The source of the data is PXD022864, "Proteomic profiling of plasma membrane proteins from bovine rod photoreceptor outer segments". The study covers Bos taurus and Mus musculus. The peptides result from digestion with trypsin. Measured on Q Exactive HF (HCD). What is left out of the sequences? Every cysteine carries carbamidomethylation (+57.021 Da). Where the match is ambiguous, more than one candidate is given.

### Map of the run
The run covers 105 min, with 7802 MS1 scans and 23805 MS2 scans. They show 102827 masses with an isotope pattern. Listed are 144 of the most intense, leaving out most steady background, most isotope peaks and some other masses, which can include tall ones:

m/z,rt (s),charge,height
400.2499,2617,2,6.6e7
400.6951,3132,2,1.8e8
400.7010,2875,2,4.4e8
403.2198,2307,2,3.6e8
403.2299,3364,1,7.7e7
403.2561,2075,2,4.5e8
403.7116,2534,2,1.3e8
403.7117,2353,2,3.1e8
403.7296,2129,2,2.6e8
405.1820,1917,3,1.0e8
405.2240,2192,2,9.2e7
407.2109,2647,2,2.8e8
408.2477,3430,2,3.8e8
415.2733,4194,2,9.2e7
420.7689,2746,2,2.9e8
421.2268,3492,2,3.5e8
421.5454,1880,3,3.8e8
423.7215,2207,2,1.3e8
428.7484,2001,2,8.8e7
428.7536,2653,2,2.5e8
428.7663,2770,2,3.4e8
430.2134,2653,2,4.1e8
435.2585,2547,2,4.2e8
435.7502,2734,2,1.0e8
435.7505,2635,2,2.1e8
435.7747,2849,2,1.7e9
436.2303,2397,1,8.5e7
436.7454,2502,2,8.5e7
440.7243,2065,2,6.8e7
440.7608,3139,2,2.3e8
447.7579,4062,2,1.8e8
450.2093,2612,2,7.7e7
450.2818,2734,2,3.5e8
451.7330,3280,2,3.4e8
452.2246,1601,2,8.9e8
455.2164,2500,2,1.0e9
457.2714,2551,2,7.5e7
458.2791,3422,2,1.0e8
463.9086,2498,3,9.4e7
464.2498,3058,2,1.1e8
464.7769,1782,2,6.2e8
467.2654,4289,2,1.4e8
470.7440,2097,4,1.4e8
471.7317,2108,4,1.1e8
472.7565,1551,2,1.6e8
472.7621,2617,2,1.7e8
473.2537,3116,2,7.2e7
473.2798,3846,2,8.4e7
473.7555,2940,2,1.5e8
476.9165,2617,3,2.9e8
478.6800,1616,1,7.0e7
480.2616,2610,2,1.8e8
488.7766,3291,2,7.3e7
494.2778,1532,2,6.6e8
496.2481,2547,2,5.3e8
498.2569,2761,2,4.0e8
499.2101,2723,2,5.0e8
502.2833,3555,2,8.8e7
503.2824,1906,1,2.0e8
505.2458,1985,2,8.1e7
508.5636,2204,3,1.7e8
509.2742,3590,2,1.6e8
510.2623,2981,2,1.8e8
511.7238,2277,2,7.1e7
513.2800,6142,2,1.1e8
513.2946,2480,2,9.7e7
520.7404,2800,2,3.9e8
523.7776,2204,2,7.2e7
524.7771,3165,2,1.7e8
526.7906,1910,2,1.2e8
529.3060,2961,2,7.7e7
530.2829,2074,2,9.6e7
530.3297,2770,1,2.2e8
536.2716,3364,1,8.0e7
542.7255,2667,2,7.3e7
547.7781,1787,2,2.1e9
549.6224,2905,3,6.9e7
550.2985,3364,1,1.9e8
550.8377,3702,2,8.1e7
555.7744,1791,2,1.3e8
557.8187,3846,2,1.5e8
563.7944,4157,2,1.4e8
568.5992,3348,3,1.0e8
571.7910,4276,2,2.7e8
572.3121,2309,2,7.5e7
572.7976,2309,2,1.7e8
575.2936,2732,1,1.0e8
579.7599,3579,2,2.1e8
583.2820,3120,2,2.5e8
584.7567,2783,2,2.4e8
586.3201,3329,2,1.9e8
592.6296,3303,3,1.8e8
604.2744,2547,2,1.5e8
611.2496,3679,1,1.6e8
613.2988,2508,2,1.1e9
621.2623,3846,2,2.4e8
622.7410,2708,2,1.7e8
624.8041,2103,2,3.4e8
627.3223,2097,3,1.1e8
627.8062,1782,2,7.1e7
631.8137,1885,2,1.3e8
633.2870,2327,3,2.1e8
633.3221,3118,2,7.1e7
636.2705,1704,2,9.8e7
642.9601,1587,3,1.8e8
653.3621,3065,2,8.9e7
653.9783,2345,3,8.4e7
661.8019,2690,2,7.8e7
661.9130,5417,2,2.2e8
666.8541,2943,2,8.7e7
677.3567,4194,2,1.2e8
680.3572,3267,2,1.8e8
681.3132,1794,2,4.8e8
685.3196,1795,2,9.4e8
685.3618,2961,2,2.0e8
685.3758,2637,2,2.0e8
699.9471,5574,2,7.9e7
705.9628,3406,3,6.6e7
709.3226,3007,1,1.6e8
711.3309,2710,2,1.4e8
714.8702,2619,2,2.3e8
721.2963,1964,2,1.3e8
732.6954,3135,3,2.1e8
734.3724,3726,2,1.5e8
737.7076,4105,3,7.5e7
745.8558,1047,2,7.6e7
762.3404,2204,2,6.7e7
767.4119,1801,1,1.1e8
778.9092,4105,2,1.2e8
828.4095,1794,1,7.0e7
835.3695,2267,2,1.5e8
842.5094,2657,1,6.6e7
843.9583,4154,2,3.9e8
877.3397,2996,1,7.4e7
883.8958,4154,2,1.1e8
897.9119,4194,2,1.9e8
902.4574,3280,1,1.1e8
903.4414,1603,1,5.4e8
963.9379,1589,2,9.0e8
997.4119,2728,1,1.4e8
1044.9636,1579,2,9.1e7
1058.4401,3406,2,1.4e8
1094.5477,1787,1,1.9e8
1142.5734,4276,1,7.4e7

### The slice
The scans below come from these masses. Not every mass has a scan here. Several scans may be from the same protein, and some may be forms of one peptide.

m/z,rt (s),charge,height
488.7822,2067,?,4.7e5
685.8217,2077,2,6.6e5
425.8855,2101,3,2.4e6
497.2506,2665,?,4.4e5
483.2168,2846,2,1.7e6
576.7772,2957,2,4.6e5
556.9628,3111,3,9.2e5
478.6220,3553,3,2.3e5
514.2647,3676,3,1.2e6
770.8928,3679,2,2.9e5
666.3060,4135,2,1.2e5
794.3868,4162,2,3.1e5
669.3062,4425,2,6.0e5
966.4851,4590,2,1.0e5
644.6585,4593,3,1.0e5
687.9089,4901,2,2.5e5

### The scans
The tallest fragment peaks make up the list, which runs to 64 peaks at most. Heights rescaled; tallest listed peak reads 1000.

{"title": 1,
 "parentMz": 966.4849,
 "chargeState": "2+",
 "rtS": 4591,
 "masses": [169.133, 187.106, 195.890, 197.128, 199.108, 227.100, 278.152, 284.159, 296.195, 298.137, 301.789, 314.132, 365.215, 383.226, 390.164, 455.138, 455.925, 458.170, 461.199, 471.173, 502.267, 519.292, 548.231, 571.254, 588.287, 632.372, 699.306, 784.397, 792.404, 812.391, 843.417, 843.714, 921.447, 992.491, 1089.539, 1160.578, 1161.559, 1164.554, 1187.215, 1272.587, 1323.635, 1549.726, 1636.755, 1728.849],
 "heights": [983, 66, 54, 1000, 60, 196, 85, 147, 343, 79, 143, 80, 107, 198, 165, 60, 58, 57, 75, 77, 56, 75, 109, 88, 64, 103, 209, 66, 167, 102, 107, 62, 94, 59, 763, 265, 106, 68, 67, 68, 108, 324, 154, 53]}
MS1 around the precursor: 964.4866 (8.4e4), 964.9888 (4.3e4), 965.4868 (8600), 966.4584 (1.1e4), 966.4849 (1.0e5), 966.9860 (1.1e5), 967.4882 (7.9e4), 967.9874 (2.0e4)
Ion assignments: y2 at 278.152 | y4 at 519.292 | y5 at 632.372 | y6 at 792.404 | y7 at 921.447 | y8 at 992.491 | y9 at 1089.539 | y10 at 1160.578 | y11 at 1323.635 | y13 at 1549.726 | y14 at 1636.755 | b2 at 197.128 | b3 at 296.195 | b4 at 383.226 | b8 at 843.417 | y4-NH3 at 502.267 | b4-H2O at 365.215 | a2 at 169.133 | int. VS at 187.106 | int. PE-CO at 199.108 | int. PE at 227.100 | int. VSP at 284.159 | int. PAE at 298.137 | int. SPE at 314.132 | int. PEY at 390.164 | int. PAEC at 458.170 | int. PEYA at 461.199 | int. PAECL at 571.254 | int. PAECLQ at 699.306
Candidate: PVVSPEYAPAECLQLMK, probability 0.99
From: Retinal guanylyl cyclase 2 (Gucy2f, Q5SDA5)

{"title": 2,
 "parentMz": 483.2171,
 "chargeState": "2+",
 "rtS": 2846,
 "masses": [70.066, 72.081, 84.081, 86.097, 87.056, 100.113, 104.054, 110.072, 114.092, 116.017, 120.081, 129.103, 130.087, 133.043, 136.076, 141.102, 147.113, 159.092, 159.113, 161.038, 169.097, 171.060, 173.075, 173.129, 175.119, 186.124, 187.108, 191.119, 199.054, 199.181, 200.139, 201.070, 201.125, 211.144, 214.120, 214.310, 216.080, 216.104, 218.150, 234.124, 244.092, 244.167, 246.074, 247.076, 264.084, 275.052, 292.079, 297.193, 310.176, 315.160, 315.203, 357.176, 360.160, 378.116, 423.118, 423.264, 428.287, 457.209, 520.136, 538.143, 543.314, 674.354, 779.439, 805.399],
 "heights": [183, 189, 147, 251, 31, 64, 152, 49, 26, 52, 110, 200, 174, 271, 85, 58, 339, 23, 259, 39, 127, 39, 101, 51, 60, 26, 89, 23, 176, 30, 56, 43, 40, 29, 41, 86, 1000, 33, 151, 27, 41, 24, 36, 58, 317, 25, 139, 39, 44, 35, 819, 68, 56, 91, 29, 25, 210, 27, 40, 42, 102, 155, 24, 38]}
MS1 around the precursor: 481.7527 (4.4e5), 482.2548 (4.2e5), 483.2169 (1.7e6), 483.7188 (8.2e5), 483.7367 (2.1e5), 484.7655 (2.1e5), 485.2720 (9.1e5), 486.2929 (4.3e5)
Ion assignments: y1 at 147.113 | y2 at 218.150 | y3 at 315.203 | y4 at 428.287 | y5 at 543.314 | y6 at 674.354 | y7 at 805.399 | b2 at 292.079 | b3 at 423.118 | b4 at 538.143 | y1-H2O at 129.103 | y1-NH3 at 130.087 | y2-H2O at 200.139 | y2-NH3 at 201.125 | y3-H2O at 297.193 | b4-H2O at 520.136 | a1 at 133.043 | a2 at 264.084 | int. PA-CO at 141.102 | int. PA at 169.097 | int. LP at 211.144 | int. MD at 247.076 | int. MDL at 360.160 | int. MMD at 378.116 | int. MDLP at 457.209 | P immonium at 70.066 | K-NH3 immonium at 84.081 | L/I immonium at 86.097 | M immonium at 104.054
Candidate: CMMDLPAK, probability 0.99
From: Retinal guanylyl cyclase 2 (Gucy2f, Q5SDA5)

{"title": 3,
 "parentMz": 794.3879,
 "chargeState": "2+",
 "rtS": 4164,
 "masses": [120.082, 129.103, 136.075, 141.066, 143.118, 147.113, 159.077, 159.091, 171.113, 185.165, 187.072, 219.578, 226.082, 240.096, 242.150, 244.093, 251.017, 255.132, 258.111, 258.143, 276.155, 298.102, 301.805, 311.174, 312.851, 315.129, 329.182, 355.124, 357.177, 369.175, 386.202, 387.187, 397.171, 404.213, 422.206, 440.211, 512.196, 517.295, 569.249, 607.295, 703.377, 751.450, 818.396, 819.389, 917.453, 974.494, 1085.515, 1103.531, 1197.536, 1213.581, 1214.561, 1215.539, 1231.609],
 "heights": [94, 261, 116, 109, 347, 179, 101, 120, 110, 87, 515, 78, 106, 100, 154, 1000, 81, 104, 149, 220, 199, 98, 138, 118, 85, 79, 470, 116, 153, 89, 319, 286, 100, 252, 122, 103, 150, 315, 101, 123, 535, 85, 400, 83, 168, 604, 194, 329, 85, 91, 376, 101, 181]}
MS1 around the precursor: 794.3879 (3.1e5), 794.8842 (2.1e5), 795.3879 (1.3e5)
Ion assignments: y1 at 147.113 | y2 at 276.155 | y3 at 404.213 | y4 at 517.295 | y5 at 703.377 | y6 at 818.396 | y8 at 974.494 | y9 at 1103.531 | y10 at 1231.609 | b2 at 187.072 | b3 at 244.093 | b4 at 357.177 | y1-H2O at 129.103 | y2-H2O at 258.143 | y3-H2O at 386.202 | y3-NH3 at 387.187 | y9-H2O at 1085.515 | y10-H2O at 1213.581 | y10-NH3 at 1214.561 | y10-H2O++ at 607.295 | b3-H2O at 226.082 | a2 at 159.077 | a4 at 329.182 | int. GL-CO at 143.118 | int. GL at 171.113 | int. LQ at 242.150 | int. QEG at 315.129 | W immonium at 159.091
Candidate: GEGLQEGVDWLQEK, probability 0.99
From: a variant or close relative of ADP-ribosylation factor-like protein 6 (Arl6, O88848)

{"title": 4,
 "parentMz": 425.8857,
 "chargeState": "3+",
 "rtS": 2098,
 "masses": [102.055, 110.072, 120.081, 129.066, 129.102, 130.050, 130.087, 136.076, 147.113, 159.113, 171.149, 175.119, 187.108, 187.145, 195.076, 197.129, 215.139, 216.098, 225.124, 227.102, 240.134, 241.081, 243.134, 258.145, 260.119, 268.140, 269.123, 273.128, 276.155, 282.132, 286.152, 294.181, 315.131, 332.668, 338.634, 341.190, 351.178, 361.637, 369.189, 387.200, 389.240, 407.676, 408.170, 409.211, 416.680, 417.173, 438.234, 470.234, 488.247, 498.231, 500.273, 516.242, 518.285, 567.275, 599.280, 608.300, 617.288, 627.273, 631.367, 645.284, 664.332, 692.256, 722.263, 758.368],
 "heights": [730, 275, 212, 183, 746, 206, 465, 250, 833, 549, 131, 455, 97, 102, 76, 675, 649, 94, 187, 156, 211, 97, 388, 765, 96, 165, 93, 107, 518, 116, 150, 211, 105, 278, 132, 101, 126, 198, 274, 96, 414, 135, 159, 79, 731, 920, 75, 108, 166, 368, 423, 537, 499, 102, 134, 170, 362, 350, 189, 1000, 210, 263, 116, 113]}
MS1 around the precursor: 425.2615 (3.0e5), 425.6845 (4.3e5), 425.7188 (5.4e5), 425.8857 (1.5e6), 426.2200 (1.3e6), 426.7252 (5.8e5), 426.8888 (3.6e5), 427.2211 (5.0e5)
Ion assignments: y1 at 147.113 | y2 at 276.155 | y3 at 389.240 | y4 at 518.285 | y5 at 631.367 | b2 at 286.152 | b3 at 387.200 | b4 at 516.242 | b5 at 645.284 | b6 at 758.368 | y1-H2O at 129.102 | y1-NH3 at 130.087 | y2-H2O at 258.145 | y4-H2O at 500.273 | b2-H2O at 268.140 | b2-NH3 at 269.123 | b3-H2O at 369.189 | b4-H2O at 498.231 | b5-H2O at 627.273 | a1 at 102.055 | a4 at 488.247 | a5 at 617.288 | int. EL-CO at 215.139 | int. EL-H2O at 225.124 | int. EL at 243.134
Candidate: ERTEELELEK, probability 0.50 / ERTEELEIEK, probability 0.50
The I/L forms fit the peaks equally well.
From: Retinal guanylyl cyclase 2 (Gucy2f, Q5SDA5) (or a close relative)

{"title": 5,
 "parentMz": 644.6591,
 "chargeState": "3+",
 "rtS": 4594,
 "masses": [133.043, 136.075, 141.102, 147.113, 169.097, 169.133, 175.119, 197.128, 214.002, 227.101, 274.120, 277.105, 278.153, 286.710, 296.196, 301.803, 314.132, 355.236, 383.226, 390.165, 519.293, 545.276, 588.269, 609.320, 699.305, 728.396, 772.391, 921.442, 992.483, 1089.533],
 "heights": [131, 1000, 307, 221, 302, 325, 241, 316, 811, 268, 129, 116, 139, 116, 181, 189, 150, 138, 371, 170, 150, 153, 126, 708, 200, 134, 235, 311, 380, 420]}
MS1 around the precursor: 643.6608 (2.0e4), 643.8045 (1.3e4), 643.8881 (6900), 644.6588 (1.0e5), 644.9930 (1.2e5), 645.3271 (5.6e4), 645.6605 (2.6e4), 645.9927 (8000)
The same neutral mass as scan 1, in a different charge state and at about the same time. Shared peaks include that scan's b2, b3, b4, y2, y4, y7, y8 and y9.
Ion assignments: y1 at 147.113 | y2 at 278.153 | y4 at 519.293 | y7 at 921.442 | y8 at 992.483 | y9 at 1089.533 | y9++ at 545.276 | b2 at 197.128 | b3 at 296.196 | b4 at 383.226 | b6 at 609.320 | b7 at 772.391 | a2 at 169.133 | int. AP-CO at 141.102 | int. AP at 169.097 | int. PE at 227.101 | int. CL at 274.120 | int. SPE at 314.132 | int. PEY at 390.165 | int. PAECLQ at 699.305 | C(cam) immonium at 133.043 | Y immonium at 136.075
Candidate: PVVSPEYAPAECLQLMK, probability 0.99
From: Retinal guanylyl cyclase 2 (Gucy2f, Q5SDA5)

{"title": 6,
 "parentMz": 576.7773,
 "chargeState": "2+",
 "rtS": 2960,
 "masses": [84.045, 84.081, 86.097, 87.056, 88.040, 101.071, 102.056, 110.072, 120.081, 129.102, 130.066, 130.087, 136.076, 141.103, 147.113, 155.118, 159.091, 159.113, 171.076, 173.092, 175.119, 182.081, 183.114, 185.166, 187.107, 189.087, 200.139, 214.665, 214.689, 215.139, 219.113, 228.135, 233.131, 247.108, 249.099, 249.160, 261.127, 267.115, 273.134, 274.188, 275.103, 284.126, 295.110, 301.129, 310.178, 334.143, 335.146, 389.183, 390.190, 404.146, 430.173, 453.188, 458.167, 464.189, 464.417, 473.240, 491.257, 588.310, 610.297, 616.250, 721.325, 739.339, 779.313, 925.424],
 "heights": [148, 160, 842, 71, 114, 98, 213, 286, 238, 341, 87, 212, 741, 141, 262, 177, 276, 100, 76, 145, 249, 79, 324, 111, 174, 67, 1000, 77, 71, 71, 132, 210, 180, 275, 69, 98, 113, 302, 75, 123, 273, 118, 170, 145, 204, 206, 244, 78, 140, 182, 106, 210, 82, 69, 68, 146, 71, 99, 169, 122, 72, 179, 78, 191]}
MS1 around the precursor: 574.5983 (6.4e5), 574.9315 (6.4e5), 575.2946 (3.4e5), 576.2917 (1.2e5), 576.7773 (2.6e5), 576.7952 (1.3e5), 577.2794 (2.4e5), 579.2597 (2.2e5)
Ion assignments: y1 at 147.113 | y2 at 310.178 | y3 at 473.240 | y4 at 610.297 | y5 at 739.339 | y6 at 925.424 | b2 at 228.135 | y1-H2O at 129.102 | y1-NH3 at 130.087 | y5-H2O at 721.325 | a1 at 87.056 | a2 at 200.139 | int. HY-CO at 273.134 | int. HY at 301.129 | int. EHY at 430.173 | int. WEH at 453.188 | int. WEHY at 616.250 | E-H2O immonium at 84.045 | K-NH3 immonium at 84.081 | L/I immonium at 86.097 | E immonium at 102.056 | H immonium at 110.072 | Y immonium at 136.076 | W immonium at 159.091
Candidate: NLWEHYYK, probability 0.99
From: ADP-ribosylation factor-like protein 6 (Arl6, O88848)

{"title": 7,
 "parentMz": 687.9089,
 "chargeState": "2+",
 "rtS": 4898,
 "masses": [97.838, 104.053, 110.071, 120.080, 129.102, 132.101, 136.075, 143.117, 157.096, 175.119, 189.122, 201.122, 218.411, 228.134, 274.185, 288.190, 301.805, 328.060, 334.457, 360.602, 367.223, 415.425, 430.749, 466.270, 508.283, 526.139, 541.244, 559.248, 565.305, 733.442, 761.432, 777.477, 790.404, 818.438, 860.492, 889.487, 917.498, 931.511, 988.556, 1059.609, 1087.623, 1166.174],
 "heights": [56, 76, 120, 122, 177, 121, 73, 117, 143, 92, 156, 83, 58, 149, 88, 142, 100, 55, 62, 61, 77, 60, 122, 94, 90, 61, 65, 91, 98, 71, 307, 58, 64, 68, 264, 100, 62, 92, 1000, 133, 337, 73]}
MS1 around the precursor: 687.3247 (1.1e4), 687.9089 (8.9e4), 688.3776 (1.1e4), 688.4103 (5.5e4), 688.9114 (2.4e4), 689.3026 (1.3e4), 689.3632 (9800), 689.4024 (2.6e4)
Ion assignments: y1 at 132.101 | y2 at 189.122 | y3 at 288.190 | b5 at 508.283 | b6 at 565.305 | b8 at 761.432 | b9 at 860.492 | b9++ at 430.749 | b10++ at 466.270 | b11 at 988.556 | b12 at 1087.623 | a2 at 143.117 | int. GV-CO at 129.102 | int. GV at 157.096 | int. VAG at 228.134 | H immonium at 110.071
Candidate: IGLHSGPVVAGVVGL, probability 0.99
From: Retinal guanylyl cyclase 2 (Gucy2f, Q5SDA5)

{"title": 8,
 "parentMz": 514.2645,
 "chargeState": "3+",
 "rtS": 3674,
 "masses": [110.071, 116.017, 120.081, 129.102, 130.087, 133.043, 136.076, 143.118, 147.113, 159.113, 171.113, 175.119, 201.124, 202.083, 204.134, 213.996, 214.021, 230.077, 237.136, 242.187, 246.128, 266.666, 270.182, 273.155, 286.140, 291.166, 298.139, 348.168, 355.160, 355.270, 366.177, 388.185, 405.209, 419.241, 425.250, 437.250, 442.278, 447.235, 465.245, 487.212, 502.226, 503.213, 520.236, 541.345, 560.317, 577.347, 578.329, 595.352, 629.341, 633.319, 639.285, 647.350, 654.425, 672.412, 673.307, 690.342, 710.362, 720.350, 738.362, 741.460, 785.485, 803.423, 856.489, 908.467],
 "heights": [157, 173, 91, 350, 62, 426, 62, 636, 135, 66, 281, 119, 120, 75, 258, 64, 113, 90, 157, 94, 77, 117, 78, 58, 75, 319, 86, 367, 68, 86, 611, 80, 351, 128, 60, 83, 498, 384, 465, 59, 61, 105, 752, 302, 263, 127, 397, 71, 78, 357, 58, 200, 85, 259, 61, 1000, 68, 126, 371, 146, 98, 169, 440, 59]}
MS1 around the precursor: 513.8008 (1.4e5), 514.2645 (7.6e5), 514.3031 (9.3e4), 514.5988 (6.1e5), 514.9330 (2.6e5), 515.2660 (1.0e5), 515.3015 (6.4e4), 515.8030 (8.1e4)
Ion assignments: y1 at 147.113 | y2 at 204.134 | y3 at 291.166 | y4 at 405.209 | y5 at 520.236 | y6 at 633.319 | y7 at 690.342 | y8 at 803.423 | b3 at 366.177 | b4 at 465.245 | b5 at 578.329 | b6 at 738.362 | b8 at 908.467 | y1-H2O at 129.102 | y1-NH3 at 130.087 | y3-H2O at 273.155 | y4-NH3 at 388.185 | y5-H2O at 502.226 | y5-NH3 at 503.213 | b3-H2O at 348.168 | b4-H2O at 447.235 | b5-H2O at 560.317 | b6-H2O at 720.350 | a2 at 201.124 | a4 at 437.250 | a6 at 710.362 | int. LG-CO at 143.118 | int. LG at 171.113 | int. NS at 202.083 | int. DN at 230.077 | int. VH at 237.136 | int. GLD at 286.140 | H immonium at 110.071 | C(cam) immonium at 133.043
Candidate: EVHVLCLGLDNSGK, probability 0.99
From: ADP-ribosylation factor-like protein 6 (Arl6, O88848)

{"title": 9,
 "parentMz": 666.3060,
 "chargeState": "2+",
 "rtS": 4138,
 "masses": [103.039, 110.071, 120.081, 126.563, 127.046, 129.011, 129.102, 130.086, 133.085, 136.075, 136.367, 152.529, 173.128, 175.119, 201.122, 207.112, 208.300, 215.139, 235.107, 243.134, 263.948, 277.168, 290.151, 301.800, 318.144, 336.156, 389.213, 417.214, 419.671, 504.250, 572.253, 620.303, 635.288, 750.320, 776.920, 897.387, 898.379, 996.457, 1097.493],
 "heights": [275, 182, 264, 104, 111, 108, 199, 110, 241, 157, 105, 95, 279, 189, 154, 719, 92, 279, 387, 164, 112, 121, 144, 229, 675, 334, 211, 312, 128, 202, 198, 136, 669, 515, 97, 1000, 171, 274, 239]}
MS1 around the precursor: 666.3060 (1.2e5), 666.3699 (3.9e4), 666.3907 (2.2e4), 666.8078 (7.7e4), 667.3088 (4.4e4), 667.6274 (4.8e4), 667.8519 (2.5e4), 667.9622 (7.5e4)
Ion assignments: y1 at 175.119 | y4 at 417.214 | y5 at 504.250 | y6 at 635.288 | y6++ at 318.144 | y7 at 750.320 | y8 at 897.387 | y9 at 996.457 | y10 at 1097.493 | b2 at 235.107 | b3 at 336.156 | a2 at 207.112 | int. TV-CO at 173.128 | int. TV at 201.122 | F immonium at 120.081
Candidate: SFTVFDMSGQGR, probability 0.99
From: ADP-ribosylation factor-like protein 6 (Arl6, O88848)

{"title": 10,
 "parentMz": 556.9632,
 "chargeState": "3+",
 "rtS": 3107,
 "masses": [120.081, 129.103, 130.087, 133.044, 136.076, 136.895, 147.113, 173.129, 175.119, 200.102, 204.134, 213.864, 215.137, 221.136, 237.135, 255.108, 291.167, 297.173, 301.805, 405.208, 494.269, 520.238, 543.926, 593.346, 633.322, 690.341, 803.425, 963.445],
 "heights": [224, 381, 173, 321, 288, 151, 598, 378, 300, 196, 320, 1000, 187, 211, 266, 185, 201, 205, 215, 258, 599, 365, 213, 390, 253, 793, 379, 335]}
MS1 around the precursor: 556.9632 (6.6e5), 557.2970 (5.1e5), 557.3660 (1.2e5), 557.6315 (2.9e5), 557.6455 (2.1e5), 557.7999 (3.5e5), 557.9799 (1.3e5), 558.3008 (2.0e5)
Against scan 8, the neutral mass is about 128.10 Da heavier. Shared peaks include scan 8's y1, y2, y3, y4, y5, y6, y7 and y8. Shifted by that mass: that scan's b3 to 494.269 (b4 here), b4 to 593.346 (b5 here).
Ion assignments: y1 at 147.113 | y2 at 204.134 | y3 at 291.167 | y4 at 405.208 | y5 at 520.238 | y6 at 633.322 | y7 at 690.341 | y8 at 803.425 | y9 at 963.445 | b4 at 494.269 | b5 at 593.346 | b5++ at 297.173 | y1-H2O at 129.103 | y1-NH3 at 130.087 | int. VH at 237.135 | C(cam) immonium at 133.044
Candidate: KEVHVLCLGLDNSGK, probability 0.99
From: ADP-ribosylation factor-like protein 6 (Arl6, O88848)

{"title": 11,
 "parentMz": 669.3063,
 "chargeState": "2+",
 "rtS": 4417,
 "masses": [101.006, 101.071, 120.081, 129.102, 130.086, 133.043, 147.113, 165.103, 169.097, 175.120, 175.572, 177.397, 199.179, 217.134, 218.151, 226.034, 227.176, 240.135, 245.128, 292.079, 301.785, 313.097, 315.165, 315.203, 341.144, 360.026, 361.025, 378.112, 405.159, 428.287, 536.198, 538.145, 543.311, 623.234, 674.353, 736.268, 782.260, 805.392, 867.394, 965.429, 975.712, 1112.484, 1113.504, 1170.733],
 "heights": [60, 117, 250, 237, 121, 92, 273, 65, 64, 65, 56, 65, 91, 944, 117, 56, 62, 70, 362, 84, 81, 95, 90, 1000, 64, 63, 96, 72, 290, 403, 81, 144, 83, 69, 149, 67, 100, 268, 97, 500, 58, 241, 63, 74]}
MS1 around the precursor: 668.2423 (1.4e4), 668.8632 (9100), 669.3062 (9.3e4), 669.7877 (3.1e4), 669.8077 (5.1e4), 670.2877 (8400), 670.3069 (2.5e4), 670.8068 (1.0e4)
Against scan 2, this peptide measures about 372.18 Da heavier. The peaks in common include scan 2's y1, y2, y3, y4, y5, y6 and y7.
Ion assignments: y1 at 147.113 | y2 at 218.151 | y3 at 315.203 | y4 at 428.287 | y5 at 543.311 | y6 at 674.353 | y7 at 805.392 | y8 at 965.429 | y9 at 1112.484 | y1-H2O at 129.102 | y1-NH3 at 130.086 | a2 at 101.071 | int. AP at 169.097 | int. PF-CO at 217.134 | int. PF at 245.128 | int. CM at 292.079 | int. MMD at 378.112 | int. PFC at 405.159 | int. PFCM at 536.198 | int. CMMD at 538.145 | F immonium at 120.081 | C(cam) immonium at 133.043
Candidate: GAPFCMMDLPAK, probability 0.99
From: Retinal guanylyl cyclase 2 (Gucy2f, Q5SDA5)

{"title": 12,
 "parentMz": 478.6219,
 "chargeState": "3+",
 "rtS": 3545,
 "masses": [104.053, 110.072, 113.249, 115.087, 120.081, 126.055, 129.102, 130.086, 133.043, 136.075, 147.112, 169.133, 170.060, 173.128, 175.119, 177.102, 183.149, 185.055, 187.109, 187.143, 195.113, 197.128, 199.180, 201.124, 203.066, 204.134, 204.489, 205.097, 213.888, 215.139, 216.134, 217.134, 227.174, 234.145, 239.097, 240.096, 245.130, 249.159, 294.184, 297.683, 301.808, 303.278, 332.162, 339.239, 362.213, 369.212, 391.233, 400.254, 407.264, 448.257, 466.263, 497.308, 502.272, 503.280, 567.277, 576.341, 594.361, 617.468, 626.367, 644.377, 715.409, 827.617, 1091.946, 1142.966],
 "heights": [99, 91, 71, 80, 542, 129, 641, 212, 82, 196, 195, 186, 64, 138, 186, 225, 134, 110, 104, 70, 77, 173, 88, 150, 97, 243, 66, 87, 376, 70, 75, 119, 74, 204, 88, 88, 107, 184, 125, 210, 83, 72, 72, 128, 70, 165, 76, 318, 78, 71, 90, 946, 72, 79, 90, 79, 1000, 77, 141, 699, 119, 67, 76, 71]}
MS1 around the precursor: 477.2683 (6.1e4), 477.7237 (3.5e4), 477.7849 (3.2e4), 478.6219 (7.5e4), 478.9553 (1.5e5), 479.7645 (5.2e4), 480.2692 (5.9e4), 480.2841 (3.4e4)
Ion assignments: y1 at 147.112 | y2 at 204.134 | y4 at 400.254 | y5 at 497.308 | y5++ at 249.159 | y6 at 594.361 | y6++ at 297.683 | b2 at 205.097 | b6 at 644.377 | y1-H2O at 129.102 | y1-NH3 at 130.086 | y2-NH3 at 187.109 | b6-H2O at 626.367 | b7-H2O++ at 362.213 | a2 at 177.102 | int. PV-CO at 169.133 | int. PP at 195.113 | int. PV at 197.128 | int. KPL at 339.239 | int. PVPP at 391.233 | int. PLPV at 407.264 | int. PPPVG at 448.257 | F immonium at 120.081
Candidate: GFTKPLPVPPPVGK, probability 0.99
From: Retinal guanylyl cyclase 2 (Gucy2f, Q5SDA5)

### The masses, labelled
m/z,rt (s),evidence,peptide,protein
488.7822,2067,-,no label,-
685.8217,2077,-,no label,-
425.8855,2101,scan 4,ERTEELELEK (I or L uncertain),Gucy2f (or a close relative)
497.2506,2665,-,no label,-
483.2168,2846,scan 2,CMMDLPAK,Gucy2f
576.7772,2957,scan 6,NLWEHYYK,Arl6
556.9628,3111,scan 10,KEVHVLCLGLDNSGK,Arl6
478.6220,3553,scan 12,GFTKPLPVPPPVGK,Gucy2f
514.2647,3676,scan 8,EVHVLCLGLDNSGK,Arl6
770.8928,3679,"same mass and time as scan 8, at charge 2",EVHVLCLGLDNSGK,Arl6
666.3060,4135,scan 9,SFTVFDMSGQGR,Arl6
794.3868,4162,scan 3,GEGLQEGVDWLQEK,a variant or close relative of Arl6
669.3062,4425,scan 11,GAPFCMMDLPAK,Gucy2f
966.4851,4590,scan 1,PVVSPEYAPAECLQLMK,Gucy2f
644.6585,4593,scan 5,PVVSPEYAPAECLQLMK,Gucy2f
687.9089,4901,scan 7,IGLHSGPVVAGVVGL,Gucy2f

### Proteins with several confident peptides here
- Scans 1, 2, 4, 5, 7, 11 and 12: 6 peptides of Retinal guanylyl cyclase 2 (Gucy2f, Q5SDA5). These scans cover residues 747-758, 773-789, 841-850, 981-995 and 1065-1078 of its 1108 residues. 1 of the peptides could also come from a close relative.
- Scans 3, 6, 8, 9 and 10: 5 peptides of ADP-ribosylation factor-like protein 6 (Arl6, O88848) or of its close relatives.